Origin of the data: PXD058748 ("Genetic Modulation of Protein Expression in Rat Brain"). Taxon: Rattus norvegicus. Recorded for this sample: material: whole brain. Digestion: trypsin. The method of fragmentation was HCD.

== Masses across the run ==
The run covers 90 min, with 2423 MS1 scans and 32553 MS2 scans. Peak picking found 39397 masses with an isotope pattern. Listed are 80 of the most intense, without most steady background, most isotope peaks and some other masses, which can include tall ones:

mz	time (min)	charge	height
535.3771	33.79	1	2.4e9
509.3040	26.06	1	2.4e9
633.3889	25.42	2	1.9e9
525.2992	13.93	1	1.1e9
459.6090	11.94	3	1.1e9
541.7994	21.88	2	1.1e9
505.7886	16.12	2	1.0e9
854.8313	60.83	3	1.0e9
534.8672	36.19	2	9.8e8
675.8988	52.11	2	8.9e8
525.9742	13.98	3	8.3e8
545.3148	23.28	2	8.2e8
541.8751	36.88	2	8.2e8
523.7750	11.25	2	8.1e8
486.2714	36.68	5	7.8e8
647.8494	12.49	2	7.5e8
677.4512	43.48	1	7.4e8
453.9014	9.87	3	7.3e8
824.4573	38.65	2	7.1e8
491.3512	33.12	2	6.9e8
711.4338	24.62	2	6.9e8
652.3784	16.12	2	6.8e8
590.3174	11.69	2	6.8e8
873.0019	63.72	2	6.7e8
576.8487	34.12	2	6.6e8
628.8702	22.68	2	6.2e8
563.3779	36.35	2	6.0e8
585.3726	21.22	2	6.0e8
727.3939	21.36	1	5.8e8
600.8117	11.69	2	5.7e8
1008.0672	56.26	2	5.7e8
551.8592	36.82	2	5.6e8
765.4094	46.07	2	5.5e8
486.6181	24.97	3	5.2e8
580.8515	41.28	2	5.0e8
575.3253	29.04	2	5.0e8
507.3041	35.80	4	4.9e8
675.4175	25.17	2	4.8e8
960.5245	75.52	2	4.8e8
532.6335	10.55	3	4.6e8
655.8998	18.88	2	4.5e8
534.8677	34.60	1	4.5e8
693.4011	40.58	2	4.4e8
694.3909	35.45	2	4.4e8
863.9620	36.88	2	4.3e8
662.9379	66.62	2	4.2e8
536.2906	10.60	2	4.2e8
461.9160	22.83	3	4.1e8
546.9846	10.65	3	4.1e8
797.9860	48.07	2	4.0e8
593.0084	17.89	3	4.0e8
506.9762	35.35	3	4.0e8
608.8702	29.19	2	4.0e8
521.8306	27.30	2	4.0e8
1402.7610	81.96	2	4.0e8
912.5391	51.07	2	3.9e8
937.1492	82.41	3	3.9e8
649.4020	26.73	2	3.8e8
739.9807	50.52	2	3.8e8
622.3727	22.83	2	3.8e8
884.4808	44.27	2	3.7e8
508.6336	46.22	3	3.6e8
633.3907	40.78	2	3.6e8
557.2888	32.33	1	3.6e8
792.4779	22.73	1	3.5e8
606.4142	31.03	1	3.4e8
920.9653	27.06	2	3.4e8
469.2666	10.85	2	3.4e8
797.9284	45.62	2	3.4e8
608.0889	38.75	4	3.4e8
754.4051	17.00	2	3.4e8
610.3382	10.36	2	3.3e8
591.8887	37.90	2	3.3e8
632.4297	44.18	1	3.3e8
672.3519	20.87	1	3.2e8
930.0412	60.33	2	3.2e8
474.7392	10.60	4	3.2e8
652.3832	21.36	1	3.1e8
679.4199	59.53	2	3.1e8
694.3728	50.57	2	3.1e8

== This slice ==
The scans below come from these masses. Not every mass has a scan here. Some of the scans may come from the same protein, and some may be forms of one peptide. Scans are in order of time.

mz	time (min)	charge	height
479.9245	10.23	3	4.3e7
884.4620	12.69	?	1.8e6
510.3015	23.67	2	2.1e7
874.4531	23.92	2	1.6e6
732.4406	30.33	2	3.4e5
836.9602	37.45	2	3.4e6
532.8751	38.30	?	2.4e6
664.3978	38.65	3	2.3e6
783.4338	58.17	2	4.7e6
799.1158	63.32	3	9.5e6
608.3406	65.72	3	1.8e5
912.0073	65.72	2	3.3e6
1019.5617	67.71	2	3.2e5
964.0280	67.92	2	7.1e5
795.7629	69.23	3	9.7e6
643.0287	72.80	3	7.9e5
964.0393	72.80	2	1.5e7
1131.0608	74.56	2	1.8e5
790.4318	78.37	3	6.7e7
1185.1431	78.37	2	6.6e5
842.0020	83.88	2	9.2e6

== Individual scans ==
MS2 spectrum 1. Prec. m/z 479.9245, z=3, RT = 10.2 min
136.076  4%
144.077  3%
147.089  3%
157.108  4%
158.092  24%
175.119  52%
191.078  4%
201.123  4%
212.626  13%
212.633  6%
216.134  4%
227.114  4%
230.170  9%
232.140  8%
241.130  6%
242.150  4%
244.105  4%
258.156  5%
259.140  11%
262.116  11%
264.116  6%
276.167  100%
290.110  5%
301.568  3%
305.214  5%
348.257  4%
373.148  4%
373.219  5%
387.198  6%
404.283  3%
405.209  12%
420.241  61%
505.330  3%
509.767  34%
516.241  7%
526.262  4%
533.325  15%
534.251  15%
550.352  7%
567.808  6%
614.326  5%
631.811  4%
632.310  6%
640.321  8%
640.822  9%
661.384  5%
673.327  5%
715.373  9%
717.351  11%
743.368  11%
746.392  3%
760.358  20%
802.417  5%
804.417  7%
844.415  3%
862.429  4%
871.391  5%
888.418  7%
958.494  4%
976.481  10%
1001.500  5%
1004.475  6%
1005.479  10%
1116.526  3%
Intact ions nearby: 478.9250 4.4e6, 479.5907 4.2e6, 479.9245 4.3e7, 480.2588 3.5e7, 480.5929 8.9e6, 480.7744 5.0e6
Fragment annotation: 175.119 = y1 +R, 276.167 = y2 +T, 405.209 = y3 +E, 534.251 = y4 +E, 509.767 = y8(2+), 420.241 = b1 +(+304.21)-D, 533.325 = b2 +L, 661.384 = b3 +Q, 157.108 = y1-H2O, 158.092 = y1-NH3, 258.156 = y2-H2O, 259.140 = y2-NH3, 387.198 = y3-H2O, 516.241 = y4-H2O, 673.327 = y5-NH3, 760.358 = y6-NH3, 888.418 = y7-NH3, 1001.500 = y8-NH3, 505.330 = a2, 242.150 = internal LQ, 305.214 = whole tag
Sequence: (+304.21)-DLQSREETR 99%
Source protein: Nipsnap homolog 1 (Nipsnap1, A0A8I6ALY8)

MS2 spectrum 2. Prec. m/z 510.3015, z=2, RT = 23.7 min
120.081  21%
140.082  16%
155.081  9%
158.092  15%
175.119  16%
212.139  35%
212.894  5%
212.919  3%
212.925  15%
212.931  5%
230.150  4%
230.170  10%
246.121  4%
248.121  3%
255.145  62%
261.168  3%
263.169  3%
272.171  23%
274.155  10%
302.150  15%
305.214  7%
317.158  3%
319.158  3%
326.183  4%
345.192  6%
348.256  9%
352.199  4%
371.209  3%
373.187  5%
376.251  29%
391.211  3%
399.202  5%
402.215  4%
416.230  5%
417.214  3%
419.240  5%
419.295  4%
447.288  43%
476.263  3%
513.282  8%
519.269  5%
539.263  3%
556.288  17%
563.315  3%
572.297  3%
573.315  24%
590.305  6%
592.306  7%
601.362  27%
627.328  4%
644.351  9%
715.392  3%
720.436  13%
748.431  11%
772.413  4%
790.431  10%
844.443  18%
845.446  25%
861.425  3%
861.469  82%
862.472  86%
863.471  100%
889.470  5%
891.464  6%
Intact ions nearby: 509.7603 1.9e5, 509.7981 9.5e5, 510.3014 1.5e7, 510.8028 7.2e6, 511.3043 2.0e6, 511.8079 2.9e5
Fragment annotation: 175.119 = y1 +R, 272.171 = y2 +P, 419.240 = y3 +F, 476.263 = y4 +G, 573.315 = y5 +P, 644.351 = y6 +A, 376.251 = b1 +(+304.21)-A, 447.288 = b2 +A, 601.362 = b4 +PG, 748.431 = b5 +F, 158.092 = y1-NH3, 255.145 = y2-NH3, 402.215 = y3-NH3, 556.288 = y5-NH3, 627.328 = y6-NH3, 348.256 = a1, 419.295 = a2, 720.436 = a5, 302.150 = internal PGF, 373.187 = internal APGF, 399.202 = internal PGFP, 120.081 = imm(F), 305.214 = whole tag
Sequence: (+304.21)-AAPGFPR 99%
Source protein: Brevican core protein (Bcan, P55068)

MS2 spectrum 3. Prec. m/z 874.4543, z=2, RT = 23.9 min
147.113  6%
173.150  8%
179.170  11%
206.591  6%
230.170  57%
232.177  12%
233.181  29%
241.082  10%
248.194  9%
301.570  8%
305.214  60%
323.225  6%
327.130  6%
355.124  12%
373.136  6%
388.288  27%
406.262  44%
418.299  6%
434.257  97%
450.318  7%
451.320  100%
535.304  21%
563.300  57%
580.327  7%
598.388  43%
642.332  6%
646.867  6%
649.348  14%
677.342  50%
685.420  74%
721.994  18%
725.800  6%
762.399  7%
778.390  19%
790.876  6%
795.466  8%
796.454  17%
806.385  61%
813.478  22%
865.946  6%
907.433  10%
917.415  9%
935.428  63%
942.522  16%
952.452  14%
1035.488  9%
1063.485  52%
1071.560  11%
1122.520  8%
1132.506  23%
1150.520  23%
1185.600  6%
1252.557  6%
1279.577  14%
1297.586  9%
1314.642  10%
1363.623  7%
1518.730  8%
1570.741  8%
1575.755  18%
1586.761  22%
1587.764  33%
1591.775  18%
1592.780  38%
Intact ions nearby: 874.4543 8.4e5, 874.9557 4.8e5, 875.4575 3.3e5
Fragment annotation: 451.320 = y1 +K(+304.21), 598.388 = y2 +F, 685.420 = y3 +S, 813.478 = y4 +Q, 942.522 = y5 +E, 1071.560 = y6 +E, 1185.600 = y7 +N, 1314.642 = y8 +E, 434.257 = b1 +(+304.21)-E, 563.300 = b2 +E, 677.342 = b3 +N, 806.385 = b4 +E, 935.428 = b5 +E, 1063.485 = b6 +Q, 1150.520 = b7 +S, 1297.586 = b8 +F, 795.466 = y4-H2O, 796.454 = y4-NH3, 917.415 = b5-H2O, 1132.506 = b7-H2O, 1279.577 = b8-H2O, 406.262 = a1, 535.304 = a2, 649.348 = a3, 778.390 = a4, 907.433 = a5, 1035.488 = a6, 1122.520 = a7, 865.946 = parent-NH3(2+), 355.124 = internal ENE-H2O, 373.136 = internal ENE, 305.214 = whole tag
Sequence: (+304.21)-EENEEQSFK(+304.21) 99%
Source protein: Kinesin family member 13B (Kif13b, A0ABK0LK29)

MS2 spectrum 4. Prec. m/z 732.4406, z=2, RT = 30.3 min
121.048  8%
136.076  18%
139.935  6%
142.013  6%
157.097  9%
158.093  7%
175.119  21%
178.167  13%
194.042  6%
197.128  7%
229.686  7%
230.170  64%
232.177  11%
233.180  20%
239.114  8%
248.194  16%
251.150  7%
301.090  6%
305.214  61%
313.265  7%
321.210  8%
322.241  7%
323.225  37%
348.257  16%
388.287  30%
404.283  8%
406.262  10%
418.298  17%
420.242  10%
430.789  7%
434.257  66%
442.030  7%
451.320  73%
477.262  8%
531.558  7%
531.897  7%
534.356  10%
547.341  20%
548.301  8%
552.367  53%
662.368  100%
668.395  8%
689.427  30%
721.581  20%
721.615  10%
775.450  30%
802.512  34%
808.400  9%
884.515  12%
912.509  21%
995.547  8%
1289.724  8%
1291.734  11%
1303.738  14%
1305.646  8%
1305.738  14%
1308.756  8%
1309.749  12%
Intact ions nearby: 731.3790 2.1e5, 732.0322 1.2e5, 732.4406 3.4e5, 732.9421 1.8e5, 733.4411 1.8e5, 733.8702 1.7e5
Fragment annotation: 451.320 = y1 +K(+304.21), 552.367 = y2 +T, 689.427 = y3 +H, 802.512 = y4 +L, 434.257 = b1 +(+304.21)-E, 547.341 = b2 +I, 662.368 = b3 +D, 775.450 = b4 +L, 912.509 = b5 +H, 534.356 = y2-H2O, 995.547 = b6-H2O, 406.262 = a1, 884.515 = a5, 239.114 = internal HT, 251.150 = internal LH, 305.214 = whole tag
Sequence: (+304.21)-EIDLHTK(+304.21) 99%
Source protein: Kinesin family member 13B (Kif13b, A0ABK0LK29)

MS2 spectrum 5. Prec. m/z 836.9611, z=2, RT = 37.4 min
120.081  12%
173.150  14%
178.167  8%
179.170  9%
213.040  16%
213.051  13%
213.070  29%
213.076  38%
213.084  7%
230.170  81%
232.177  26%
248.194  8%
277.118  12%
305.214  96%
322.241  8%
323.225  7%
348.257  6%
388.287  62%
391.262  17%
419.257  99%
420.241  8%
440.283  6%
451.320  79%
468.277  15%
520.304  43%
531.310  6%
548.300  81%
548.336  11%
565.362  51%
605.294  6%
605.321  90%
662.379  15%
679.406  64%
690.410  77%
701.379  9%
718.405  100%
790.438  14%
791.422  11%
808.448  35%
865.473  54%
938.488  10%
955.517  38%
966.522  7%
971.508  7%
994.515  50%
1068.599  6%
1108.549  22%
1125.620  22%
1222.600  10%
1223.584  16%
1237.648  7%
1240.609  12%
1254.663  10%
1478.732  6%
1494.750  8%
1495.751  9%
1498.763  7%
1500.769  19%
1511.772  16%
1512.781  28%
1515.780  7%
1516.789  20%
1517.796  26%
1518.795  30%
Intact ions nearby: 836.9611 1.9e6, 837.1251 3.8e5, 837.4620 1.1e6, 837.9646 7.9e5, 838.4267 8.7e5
Fragment annotation: 451.320 = y1 +K(+304.21), 565.362 = y2 +N, 679.406 = y3 +N, 808.448 = y4 +E, 955.517 = y5 +F, 1068.599 = y6 +L, 1125.620 = y7 +G, 1254.663 = y8 +E, 419.257 = b1 +(+304.21)-N, 548.300 = b2 +E, 605.321 = b3 +G, 718.405 = b4 +L, 865.473 = b5 +F, 994.515 = b6 +E, 1108.549 = b7 +N, 1222.600 = b8 +N, 548.336 = y2-NH3, 662.379 = y3-NH3, 790.438 = y4-H2O, 791.422 = y4-NH3, 938.488 = y5-NH3, 1237.648 = y8-NH3, 701.379 = b4-NH3, 391.262 = a1, 520.304 = a2, 690.410 = a4, 966.522 = a6, 277.118 = internal FE, 120.081 = imm(F), 305.214 = whole tag
Sequence: (+304.21)-NEGLFENNK(+304.21) 99%
Source protein: MORN repeat-containing protein 4 (Morn4, Q5BJS9)

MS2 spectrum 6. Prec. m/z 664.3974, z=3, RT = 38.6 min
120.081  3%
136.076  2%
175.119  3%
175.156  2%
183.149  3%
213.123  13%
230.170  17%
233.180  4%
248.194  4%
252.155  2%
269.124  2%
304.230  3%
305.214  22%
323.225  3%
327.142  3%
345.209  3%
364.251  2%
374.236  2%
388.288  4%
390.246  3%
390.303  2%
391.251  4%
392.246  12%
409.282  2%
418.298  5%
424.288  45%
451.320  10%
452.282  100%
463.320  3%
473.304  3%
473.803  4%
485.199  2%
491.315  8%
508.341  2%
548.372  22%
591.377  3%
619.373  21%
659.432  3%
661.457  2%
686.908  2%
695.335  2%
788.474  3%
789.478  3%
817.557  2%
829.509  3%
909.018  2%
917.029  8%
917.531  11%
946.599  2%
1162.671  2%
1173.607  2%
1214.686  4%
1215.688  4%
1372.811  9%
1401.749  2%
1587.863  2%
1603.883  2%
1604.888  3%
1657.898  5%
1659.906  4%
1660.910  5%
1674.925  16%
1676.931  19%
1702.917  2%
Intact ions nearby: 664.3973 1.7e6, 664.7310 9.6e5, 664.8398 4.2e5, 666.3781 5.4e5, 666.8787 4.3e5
Fragment annotation: 451.320 = y1 +K(+304.21), 548.372 = y2 +P, 661.457 = y3 +I, 817.557 = y4 +R, 409.282 = y4(2+), 946.599 = y5 +E, 473.803 = y5(2+), 1162.671 = y7 +SE, 1372.811 = y9 +PI, 686.908 = y9(2+), 392.246 = b1 +(+304.21)-S, 491.315 = b2 +V, 619.373 = b3 +Q, 829.509 = b5 +PI, 473.304 = b2-H2O, 364.251 = a1, 463.320 = a2, 591.377 = a3, 305.214 = whole tag
Sequence: (+304.21)-SVQPISEERIPK(+304.21) 99%
Source protein: Septin-9 (Septin9, Q9QZR6)

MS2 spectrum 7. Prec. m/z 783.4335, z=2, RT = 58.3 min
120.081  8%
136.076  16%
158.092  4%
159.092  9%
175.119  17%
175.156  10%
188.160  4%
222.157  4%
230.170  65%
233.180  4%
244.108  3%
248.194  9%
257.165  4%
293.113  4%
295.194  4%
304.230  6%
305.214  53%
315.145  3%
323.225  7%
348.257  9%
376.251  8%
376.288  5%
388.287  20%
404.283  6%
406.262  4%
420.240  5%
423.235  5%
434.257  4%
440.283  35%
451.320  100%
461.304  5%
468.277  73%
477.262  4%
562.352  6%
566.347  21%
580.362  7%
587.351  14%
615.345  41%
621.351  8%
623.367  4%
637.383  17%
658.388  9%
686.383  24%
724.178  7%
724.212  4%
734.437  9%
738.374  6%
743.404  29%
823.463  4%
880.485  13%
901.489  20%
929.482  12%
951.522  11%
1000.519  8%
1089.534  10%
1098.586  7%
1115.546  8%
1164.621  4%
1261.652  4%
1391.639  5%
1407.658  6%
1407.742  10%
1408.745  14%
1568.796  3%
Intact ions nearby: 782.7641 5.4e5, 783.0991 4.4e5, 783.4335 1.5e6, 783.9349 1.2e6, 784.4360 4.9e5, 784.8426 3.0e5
Fragment annotation: 451.320 = y1 +K(+304.21), 566.347 = y2 +D, 637.383 = y3 +A, 823.463 = y4 +W, 880.485 = y5 +G, 951.522 = y6 +A, 1098.586 = y7 +F, 468.277 = b1 +(+304.21)-Y, 615.345 = b2 +F, 686.383 = b3 +A, 743.404 = b4 +G, 929.482 = b5 +W, 1000.519 = b6 +A, 1115.546 = b7 +D, 440.283 = a1, 587.351 = a2, 658.388 = a3, 901.489 = a5, 244.108 = internal GW, 315.145 = internal AGW, 120.081 = imm(F), 136.076 = imm(Y), 159.092 = imm(W), 305.214 = whole tag
Sequence: (+304.21)-YFAGWADK(+304.21) 99%
Source protein: Retinaldehyde dehydrogenase 3 (Aldh1a3, Q8K4D8) (or a close relative)

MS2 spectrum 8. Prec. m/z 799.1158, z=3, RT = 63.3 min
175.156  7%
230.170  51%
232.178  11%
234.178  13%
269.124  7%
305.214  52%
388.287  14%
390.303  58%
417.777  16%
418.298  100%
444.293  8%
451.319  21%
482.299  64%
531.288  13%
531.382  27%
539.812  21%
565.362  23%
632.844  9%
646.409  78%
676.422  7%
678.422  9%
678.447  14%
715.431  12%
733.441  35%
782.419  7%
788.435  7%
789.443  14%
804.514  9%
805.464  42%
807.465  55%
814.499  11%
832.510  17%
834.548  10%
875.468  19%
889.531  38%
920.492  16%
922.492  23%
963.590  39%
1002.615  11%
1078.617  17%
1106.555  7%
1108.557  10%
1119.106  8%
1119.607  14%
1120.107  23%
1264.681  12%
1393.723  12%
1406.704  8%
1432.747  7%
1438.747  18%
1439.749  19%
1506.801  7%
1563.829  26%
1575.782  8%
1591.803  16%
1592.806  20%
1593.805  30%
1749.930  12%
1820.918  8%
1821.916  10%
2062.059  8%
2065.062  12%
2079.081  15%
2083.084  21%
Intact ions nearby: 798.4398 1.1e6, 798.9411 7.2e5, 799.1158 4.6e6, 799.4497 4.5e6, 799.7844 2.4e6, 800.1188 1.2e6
Fragment annotation: 451.319 = y1 +K(+304.21), 565.362 = y2 +N, 678.447 = y3 +L, 834.548 = y4 +R, 417.777 = y4(2+), 963.590 = y5 +E, 482.299 = y5(2+), 1078.617 = y6 +D, 539.812 = y6(2+), 1264.681 = y8 +AD, 632.844 = y8(2+), 1393.723 = y9 +E, 1506.801 = y10 +I, 1563.829 = y11 +G, 782.419 = y11(2+), 1749.930 = y13 +SV, 875.468 = y13(2+), 418.298 = b1 +(+304.21)-I, 531.382 = b2 +L, 646.409 = b3 +D, 733.441 = b4 +S, 832.510 = b5 +V, 889.531 = b6 +G, 1002.615 = b7 +I, 1432.747 = b11, 715.431 = b4-H2O, 814.499 = b5-H2O, 390.303 = a1, 804.514 = a5, 305.214 = whole tag
Sequence: (+304.21)-ILDSVGIEADDERLNK(+304.21) 99%
Source protein: Large ribosomal subunit protein P2 (Rplp2, P02401)

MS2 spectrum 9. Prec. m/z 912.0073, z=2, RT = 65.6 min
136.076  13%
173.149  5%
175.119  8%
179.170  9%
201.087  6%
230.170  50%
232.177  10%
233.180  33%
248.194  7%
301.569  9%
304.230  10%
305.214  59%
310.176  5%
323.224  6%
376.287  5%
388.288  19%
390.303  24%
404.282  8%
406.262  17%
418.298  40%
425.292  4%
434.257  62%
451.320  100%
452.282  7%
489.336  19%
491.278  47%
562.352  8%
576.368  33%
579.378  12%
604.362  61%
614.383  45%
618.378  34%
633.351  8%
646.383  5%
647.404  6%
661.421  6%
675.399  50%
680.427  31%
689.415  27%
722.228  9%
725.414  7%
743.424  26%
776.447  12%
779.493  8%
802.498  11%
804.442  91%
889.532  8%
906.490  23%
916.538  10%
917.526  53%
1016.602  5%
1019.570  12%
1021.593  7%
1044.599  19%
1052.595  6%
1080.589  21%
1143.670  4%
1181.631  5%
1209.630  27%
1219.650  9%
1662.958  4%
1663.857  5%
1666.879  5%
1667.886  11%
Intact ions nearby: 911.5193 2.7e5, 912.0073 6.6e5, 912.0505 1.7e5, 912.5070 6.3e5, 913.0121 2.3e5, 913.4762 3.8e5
Fragment annotation: 451.320 = y1 +K(+304.21), 614.383 = y2 +Y, 743.424 = y3 +E, 906.490 = y4 +Y, 1019.570 = y5 +L, 1219.650 = y7 +AE, 434.257 = b1 +(+304.21)-E, 491.278 = b2 +G, 604.362 = b3 +L, 675.399 = b4 +A, 804.442 = b5 +E, 917.526 = b6 +L, 1080.589 = b7 +Y, 1209.630 = b8 +E, 725.414 = y3-H2O, 406.262 = a1, 576.368 = a3, 647.404 = a4, 776.447 = a5, 889.532 = a6, 1052.595 = a7, 1181.631 = a8, 201.087 = internal AE, 136.076 = imm(Y), 305.214 = whole tag
Sequence: (+304.21)-EGLAELYEYK(+304.21) 99%
Source protein: Cytoskeleton-associated protein 5 (Ckap5, A0A8I6ALB1)

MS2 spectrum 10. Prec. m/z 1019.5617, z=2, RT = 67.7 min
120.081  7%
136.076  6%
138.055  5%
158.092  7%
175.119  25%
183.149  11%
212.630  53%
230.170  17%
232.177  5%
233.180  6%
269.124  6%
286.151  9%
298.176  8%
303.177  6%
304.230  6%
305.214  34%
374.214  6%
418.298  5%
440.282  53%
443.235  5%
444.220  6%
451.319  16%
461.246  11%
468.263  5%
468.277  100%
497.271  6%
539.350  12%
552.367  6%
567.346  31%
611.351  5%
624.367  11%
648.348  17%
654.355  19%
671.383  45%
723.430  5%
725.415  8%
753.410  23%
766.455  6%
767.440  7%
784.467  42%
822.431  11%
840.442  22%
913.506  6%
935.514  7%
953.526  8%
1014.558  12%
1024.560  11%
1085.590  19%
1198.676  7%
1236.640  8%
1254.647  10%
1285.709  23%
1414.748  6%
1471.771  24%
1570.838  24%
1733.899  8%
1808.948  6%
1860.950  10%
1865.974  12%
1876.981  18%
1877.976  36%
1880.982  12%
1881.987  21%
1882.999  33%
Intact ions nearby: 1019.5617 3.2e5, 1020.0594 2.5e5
Fragment annotation: 175.119 = y1 +R, 303.177 = y2 +Q, 374.214 = y3 +A, 461.246 = y4 +S, 671.383 = y6 +PI, 784.467 = y7 +L, 913.506 = y8 +E, 1014.558 = y9 +T, 1085.590 = y10 +A, 1198.676 = y11 +L, 1285.709 = y12 +S, 1414.748 = y13 +E, 1471.771 = y14 +G, 1570.838 = y15 +V, 468.277 = b1 +(+304.21)-Y, 567.346 = b2 +V, 624.367 = b3 +G, 753.410 = b4 +E, 840.442 = b5 +S, 953.526 = b6 +L, 1024.560 = b7 +A, 1254.647 = b9 +TE, 158.092 = y1-NH3, 286.151 = y2-NH3, 443.235 = y4-H2O, 444.220 = y4-NH3, 654.355 = y6-NH3, 766.455 = y7-H2O, 767.440 = y7-NH3, 822.431 = b5-H2O, 935.514 = b6-H2O, 1236.640 = b9-H2O, 440.282 = a1, 539.350 = a2, 725.415 = a4, 298.176 = internal PIS, 497.271 = internal PISAQ, 136.076 = imm(Y), 305.214 = whole tag
Sequence: (+304.21)-YVGESLATELPISAQR 99%
Source protein: Germinal-center associated nuclear protein (Mcm3ap, A6JKD0)

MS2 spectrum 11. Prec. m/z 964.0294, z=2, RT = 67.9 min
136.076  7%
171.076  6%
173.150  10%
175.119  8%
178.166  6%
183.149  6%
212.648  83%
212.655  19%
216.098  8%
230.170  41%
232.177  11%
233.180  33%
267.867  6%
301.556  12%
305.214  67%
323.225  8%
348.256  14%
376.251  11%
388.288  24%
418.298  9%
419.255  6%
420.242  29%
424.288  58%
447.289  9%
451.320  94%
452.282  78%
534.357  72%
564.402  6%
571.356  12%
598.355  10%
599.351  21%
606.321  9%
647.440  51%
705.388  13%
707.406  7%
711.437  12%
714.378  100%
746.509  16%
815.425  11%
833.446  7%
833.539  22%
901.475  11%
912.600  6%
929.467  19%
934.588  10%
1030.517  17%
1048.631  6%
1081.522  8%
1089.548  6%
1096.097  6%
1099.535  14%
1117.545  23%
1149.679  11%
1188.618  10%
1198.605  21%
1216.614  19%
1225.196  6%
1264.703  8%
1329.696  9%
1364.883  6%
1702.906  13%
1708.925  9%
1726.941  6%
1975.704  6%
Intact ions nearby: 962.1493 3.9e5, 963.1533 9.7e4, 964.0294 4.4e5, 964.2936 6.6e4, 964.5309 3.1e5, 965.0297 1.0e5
Fragment annotation: 451.320 = y1 +K(+304.21), 598.355 = y2 +M(+15.99), 711.437 = y3 +L, 452.282 = b1 +(+304.21)-F, 599.351 = b2 +F, 714.378 = b3 +D, 815.425 = b4 +T, 929.467 = b5 +N, 1030.517 = b6 +T, 1117.545 = b7 +S, 1216.614 = b8 +V, 1329.696 = b9 +L, 534.357 = y2-CH4SO, 647.440 = y3-CH4SO, 746.509 = y4-CH4SO, 833.539 = y5-CH4SO, 934.588 = y6-CH4SO, 1048.631 = y7-CH4SO, 1149.679 = y8-CH4SO, 1264.703 = y9-CH4SO, 1099.535 = b7-H2O, 1198.605 = b8-H2O, 424.288 = a1, 571.356 = a2, 901.475 = a5, 1089.548 = a7, 1188.618 = a8, 216.098 = internal TN, 305.214 = whole tag
Sequence: (+304.21)-FFDTNTSVLM(+15.99)K(+304.21) 99%
Source protein: Cytoskeleton-associated protein 5 (Ckap5, A0A8I6ALB1)

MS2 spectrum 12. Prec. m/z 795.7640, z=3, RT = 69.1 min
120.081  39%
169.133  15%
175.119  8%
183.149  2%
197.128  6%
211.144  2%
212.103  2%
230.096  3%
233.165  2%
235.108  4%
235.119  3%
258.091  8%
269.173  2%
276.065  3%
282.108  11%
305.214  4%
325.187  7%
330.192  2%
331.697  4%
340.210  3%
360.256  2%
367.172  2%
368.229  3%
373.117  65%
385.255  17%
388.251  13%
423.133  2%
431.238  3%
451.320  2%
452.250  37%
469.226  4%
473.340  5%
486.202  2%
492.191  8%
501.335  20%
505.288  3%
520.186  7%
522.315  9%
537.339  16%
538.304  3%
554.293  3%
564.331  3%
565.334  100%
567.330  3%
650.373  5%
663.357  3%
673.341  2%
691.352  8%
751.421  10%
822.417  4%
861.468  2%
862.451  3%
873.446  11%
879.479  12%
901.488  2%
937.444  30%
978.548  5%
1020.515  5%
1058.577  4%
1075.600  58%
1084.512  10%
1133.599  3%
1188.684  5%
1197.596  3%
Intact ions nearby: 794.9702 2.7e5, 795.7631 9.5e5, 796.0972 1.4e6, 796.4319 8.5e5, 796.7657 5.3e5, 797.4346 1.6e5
Fragment annotation: 175.119 = y1 +R, 385.255 = y3 +PI, 522.315 = y4 +H, 650.373 = y5 +Q, 751.421 = y6 +T, 879.479 = y7 +Q, 978.548 = y8 +V, 1075.600 = y9 +P, 538.304 = y9(2+), 1188.684 = y10 +I, 862.451 = y14(2+), 452.250 = b1 +(+304.21)-M(+15.99), 565.334 = b2 +I, 822.417 = b4 +PC(+57.02), 937.444 = b5 +D, 1084.512 = b6 +F, 1197.596 = b7 +L, 368.229 = y3-NH3, 505.288 = y4-NH3, 861.468 = y7-H2O, 431.238 = y7-H2O(2+), 1058.577 = y9-NH3, 501.335 = b2-CH4SO, 873.446 = b5-CH4SO, 1020.515 = b6-CH4SO, 1133.599 = b7-CH4SO, 537.339 = a2, 169.133 = internal PV-CO, 183.149 = internal IP-CO, 197.128 = internal PV, 211.144 = internal IP, 230.096 = internal PC(+57.02)-CO, 235.119 = internal HP, 258.091 = internal PC(+57.02), 276.065 = internal C(+57.02)D, 325.187 = internal PVQ, 367.172 = internal TQH, 373.117 = internal PC(+57.02)D, 423.133 = internal C(+57.02)DF, 486.202 = internal IPC(+57.02)D, 520.186 = internal PC(+57.02)DF, 554.293 = internal PVQTQ, 691.352 = internal PVQTQH, 120.081 = imm(F), 305.214 = whole tag
Sequence: (+304.21)-M(+15.99)IPC(+57.02)DFLIPVQTQHPIR 99%
Source protein: Glucose-6-phosphate isomerase (Gpi, Q6P6V0)

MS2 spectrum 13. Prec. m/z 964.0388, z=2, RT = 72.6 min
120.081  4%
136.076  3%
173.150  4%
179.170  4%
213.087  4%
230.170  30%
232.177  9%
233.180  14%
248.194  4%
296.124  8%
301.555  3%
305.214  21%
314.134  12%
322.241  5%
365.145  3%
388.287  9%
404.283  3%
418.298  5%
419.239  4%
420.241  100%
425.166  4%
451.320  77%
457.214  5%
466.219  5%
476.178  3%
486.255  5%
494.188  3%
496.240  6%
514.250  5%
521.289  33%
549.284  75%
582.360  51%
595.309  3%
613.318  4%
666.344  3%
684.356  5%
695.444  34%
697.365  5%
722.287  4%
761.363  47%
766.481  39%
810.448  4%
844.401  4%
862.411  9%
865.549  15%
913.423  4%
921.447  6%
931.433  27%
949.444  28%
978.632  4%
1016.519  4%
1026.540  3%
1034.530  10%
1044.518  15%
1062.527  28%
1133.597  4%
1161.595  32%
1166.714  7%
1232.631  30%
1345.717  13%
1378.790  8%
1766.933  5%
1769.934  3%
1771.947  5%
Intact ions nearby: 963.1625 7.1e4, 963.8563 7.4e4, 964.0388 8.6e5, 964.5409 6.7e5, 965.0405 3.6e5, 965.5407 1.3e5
Fragment annotation: 451.320 = y1 +K(+304.21), 582.360 = y2 +M, 695.444 = y3 +L, 766.481 = y4 +A, 865.549 = y5 +V, 978.632 = y6 +L, 1166.714 = y8 +TS, 1378.790 = y10 +PD, 420.241 = b1 +(+304.21)-D, 549.284 = b2 +E, 761.363 = b4 +PD, 862.411 = b5 +T, 949.444 = b6 +S, 1062.527 = b7 +L, 1161.595 = b8 +V, 1232.631 = b9 +A, 1345.717 = b10 +L, 844.401 = b5-H2O, 931.433 = b6-H2O, 1044.518 = b7-H2O, 521.289 = a2, 921.447 = a6, 1034.530 = a7, 1133.597 = a8, 213.087 = internal PD, 296.124 = internal PDT-H2O, 314.134 = internal PDT, 514.250 = internal PDTSL, 613.318 = internal PDTSLV, 305.214 = whole tag
Sequence: (+304.21)-DEPDTSLVALMK(+304.21) 99%
Source protein: Activator of 90 kDa heat shock protein ATPase homolog 1 (Ahsa1, M0R811)

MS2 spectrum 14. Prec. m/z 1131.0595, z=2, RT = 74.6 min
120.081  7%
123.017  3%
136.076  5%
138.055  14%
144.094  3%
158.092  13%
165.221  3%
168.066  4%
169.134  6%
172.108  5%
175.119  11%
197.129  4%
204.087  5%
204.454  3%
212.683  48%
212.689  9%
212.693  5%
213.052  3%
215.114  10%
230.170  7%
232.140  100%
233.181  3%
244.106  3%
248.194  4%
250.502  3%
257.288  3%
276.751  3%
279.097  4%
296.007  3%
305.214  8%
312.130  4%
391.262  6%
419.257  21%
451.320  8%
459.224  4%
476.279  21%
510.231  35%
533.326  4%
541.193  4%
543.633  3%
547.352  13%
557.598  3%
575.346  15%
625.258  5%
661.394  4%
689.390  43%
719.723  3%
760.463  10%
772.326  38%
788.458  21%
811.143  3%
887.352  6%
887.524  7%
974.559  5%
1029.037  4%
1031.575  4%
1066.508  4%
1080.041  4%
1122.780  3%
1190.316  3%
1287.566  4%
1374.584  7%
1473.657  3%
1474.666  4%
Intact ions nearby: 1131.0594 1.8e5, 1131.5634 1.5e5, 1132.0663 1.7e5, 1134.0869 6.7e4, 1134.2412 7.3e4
Fragment annotation: 175.119 = y1 +R, 232.140 = y2 +G, 510.231 = y4 +YD, 625.258 = y5 +D, 772.326 = y6 +F, 887.352 = y7 +D, 1287.566 = y11, 1374.584 = y12 +S, 1473.657 = y13 +V, 419.257 = b1 +(+304.21)-N, 476.279 = b2 +G, 575.346 = b3 +V, 689.390 = b4 +N, 788.458 = b5 +V, 887.524 = b6 +V, 974.559 = b7 +S, 1031.575 = b8 +G, 158.092 = y1-NH3, 215.114 = y2-NH3, 391.262 = a1, 547.352 = a3, 661.394 = a4, 760.463 = a5, 169.134 = internal PV-CO, 197.129 = internal PV, 279.097 = internal DY, 459.224 = internal PVFD, 541.193 = internal DFDY, 120.081 = imm(F), 136.076 = imm(Y), 305.214 = whole tag, 1474.666 = y13 M+1
Sequence: (+304.21)-NGVNVVSGPVFDFDYDGR 99%
Source protein: Ectonucleotide pyrophosphatase/phosphodiesterase family member 1 (Enpp1, Q924C3)

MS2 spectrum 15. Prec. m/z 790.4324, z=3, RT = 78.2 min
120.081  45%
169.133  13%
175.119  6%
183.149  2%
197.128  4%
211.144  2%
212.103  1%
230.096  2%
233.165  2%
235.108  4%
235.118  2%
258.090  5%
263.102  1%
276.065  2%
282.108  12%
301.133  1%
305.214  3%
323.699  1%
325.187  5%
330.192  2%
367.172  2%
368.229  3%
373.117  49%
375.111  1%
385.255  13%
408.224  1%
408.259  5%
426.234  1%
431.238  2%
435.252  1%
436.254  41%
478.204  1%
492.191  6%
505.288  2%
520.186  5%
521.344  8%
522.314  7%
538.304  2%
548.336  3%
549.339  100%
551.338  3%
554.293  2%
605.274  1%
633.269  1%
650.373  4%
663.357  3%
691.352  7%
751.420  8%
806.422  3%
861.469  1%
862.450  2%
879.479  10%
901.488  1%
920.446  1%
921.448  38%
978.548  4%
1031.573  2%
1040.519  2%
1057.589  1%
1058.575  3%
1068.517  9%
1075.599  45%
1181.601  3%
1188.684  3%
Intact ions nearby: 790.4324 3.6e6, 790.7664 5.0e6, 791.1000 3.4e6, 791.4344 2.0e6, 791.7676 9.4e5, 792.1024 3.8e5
Compared with scan 12, this peptide measures about 15.99 Da lighter. The peaks in common include that scan's y5, y6, y7, y8, y9, y9(2+), y10 and y14(2+). Moved by the same mass: scan 12's b1 to 436.254, b2 to 549.339, b4 to 806.422, b5 to 921.448, b6 to 1068.517.
Fragment annotation: 175.119 = y1 +R, 385.255 = y3 +PI, 522.314 = y4 +H, 650.373 = y5 +Q, 751.420 = y6 +T, 879.479 = y7 +Q, 978.548 = y8 +V, 1075.599 = y9 +P, 538.304 = y9(2+), 1188.684 = y10 +I, 862.450 = y14(2+), 436.254 = b1 +(+304.21)-M, 549.339 = b2 +I, 806.422 = b4 +PC(+57.02), 921.448 = b5 +D, 1068.517 = b6 +F, 1181.601 = b7 +L, 368.229 = y3-NH3, 505.288 = y4-NH3, 861.469 = y7-H2O, 431.238 = y7-H2O(2+), 1057.589 = y9-H2O, 1058.575 = y9-NH3, 408.259 = a1, 521.344 = a2, 1040.519 = a6, 169.133 = internal PV-CO, 183.149 = internal IP-CO, 197.128 = internal PV, 211.144 = internal IP, 230.096 = internal PC(+57.02)-CO, 235.108 = internal DF-CO, 235.118 = internal HP, 258.090 = internal PC(+57.02), 263.102 = internal DF, 276.065 = internal C(+57.02)D, 325.187 = internal PVQ, 367.172 = internal TQH, 373.117 = internal PC(+57.02)D, 426.234 = internal PVQT, 520.186 = internal PC(+57.02)DF, 554.293 = internal PVQTQ, 633.269 = internal PC(+57.02)DFL, 691.352 = internal PVQTQH, 120.081 = imm(F), 305.214 = whole tag
Sequence: (+304.21)-MIPC(+57.02)DFLIPVQTQHPIR 99%
Source protein: Glucose-6-phosphate isomerase (Gpi, Q6P6V0)

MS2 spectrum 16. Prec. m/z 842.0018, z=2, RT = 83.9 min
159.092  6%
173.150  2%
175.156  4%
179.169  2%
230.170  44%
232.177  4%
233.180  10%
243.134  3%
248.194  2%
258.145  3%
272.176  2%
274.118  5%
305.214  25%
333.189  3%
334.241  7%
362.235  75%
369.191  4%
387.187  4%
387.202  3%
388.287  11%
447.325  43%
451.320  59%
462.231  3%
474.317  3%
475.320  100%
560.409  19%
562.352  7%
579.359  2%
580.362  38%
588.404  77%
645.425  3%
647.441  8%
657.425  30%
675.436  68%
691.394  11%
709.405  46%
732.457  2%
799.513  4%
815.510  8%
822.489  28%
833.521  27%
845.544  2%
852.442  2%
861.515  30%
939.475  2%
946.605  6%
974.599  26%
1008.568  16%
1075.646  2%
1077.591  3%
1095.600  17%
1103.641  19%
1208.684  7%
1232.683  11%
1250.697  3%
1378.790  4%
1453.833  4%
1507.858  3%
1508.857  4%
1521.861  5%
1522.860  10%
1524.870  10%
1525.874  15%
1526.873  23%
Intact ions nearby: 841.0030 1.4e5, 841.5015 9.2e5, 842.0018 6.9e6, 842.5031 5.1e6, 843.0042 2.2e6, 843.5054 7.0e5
Fragment annotation: 451.320 = y1 +K(+304.21), 580.362 = y2 +E, 709.405 = y3 +E, 822.489 = y4 +I, 1008.568 = y5 +W, 1095.600 = y6 +S, 1208.684 = y7 +L, 362.235 = b1 +(+304.21)-G, 475.320 = b2 +L, 588.404 = b3 +L, 675.436 = b4 +S, 861.515 = b5 +W, 974.599 = b6 +I, 1103.641 = b7 +E, 1232.683 = b8 +E, 562.352 = y2-H2O, 691.394 = y3-H2O, 1077.591 = y6-H2O, 657.425 = b4-H2O, 334.241 = a1, 447.325 = a2, 560.409 = a3, 647.441 = a4, 833.521 = a5, 946.605 = a6, 1075.646 = a7, 243.134 = internal IE, 274.118 = internal SW, 369.191 = internal LSW-H2O, 387.202 = internal LSW, 159.092 = imm(W), 305.214 = whole tag
Sequence: (+304.21)-GLLSWIEEK(+304.21) 99%
Source protein: Biliverdin reductase A (Blvra, P46844)

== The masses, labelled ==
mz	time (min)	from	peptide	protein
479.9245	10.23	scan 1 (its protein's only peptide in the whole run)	(+304.21)-DLQSREETR	Nipsnap1 (rests on one peptide)
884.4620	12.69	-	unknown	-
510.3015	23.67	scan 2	(+304.21)-AAPGFPR	Bcan
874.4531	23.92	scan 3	(+304.21)-EENEEQSFK(+304.21)	Kif13b
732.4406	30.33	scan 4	(+304.21)-EIDLHTK(+304.21)	Kif13b
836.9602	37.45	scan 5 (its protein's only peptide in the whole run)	(+304.21)-NEGLFENNK(+304.21)	Morn4 (rests on one peptide)
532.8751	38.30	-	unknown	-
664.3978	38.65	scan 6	(+304.21)-SVQPISEERIPK(+304.21)	Septin9
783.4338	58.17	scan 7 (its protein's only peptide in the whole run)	(+304.21)-YFAGWADK(+304.21)	Aldh1a3 (or a close relative) (rests on one peptide)
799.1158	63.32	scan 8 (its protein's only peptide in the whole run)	(+304.21)-ILDSVGIEADDERLNK(+304.21)	Rplp2 (rests on one peptide)
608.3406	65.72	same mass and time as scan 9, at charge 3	(+304.21)-EGLAELYEYK(+304.21)	Ckap5
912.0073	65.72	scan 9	(+304.21)-EGLAELYEYK(+304.21)	Ckap5
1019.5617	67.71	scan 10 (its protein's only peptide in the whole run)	(+304.21)-YVGESLATELPISAQR	Mcm3ap (rests on one peptide)
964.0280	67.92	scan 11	(+304.21)-FFDTNTSVLM(+15.99)K(+304.21)	Ckap5
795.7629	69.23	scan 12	(+304.21)-M(+15.99)IPC(+57.02)DFLIPVQTQHPIR	Gpi
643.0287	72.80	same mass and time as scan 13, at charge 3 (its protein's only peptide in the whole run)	(+304.21)-DEPDTSLVALMK(+304.21)	Ahsa1 (rests on one peptide)
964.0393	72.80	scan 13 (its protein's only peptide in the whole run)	(+304.21)-DEPDTSLVALMK(+304.21)	Ahsa1 (rests on one peptide)
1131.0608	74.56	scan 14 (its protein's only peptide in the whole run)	(+304.21)-NGVNVVSGPVFDFDYDGR	Enpp1 (rests on one peptide)
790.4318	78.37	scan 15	(+304.21)-MIPC(+57.02)DFLIPVQTQHPIR	Gpi
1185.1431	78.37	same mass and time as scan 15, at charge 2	(+304.21)-MIPC(+57.02)DFLIPVQTQHPIR	Gpi
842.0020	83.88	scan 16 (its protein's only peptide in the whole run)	(+304.21)-GLLSWIEEK(+304.21)	Blvra (rests on one peptide)

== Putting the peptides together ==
- Scans 3 and 4: 2 peptides of Kinesin family member 13B (Kif13b, A0ABK0LK29). These scans cover residues 93-99 and 211-219 of its 1917 residues.
- Scans 9 and 11: 2 peptides of Cytoskeleton-associated protein 5 (Ckap5, A0A8I6ALB1). These scans cover residues 1253-1263 and 1856-1865 of its 2040 residues.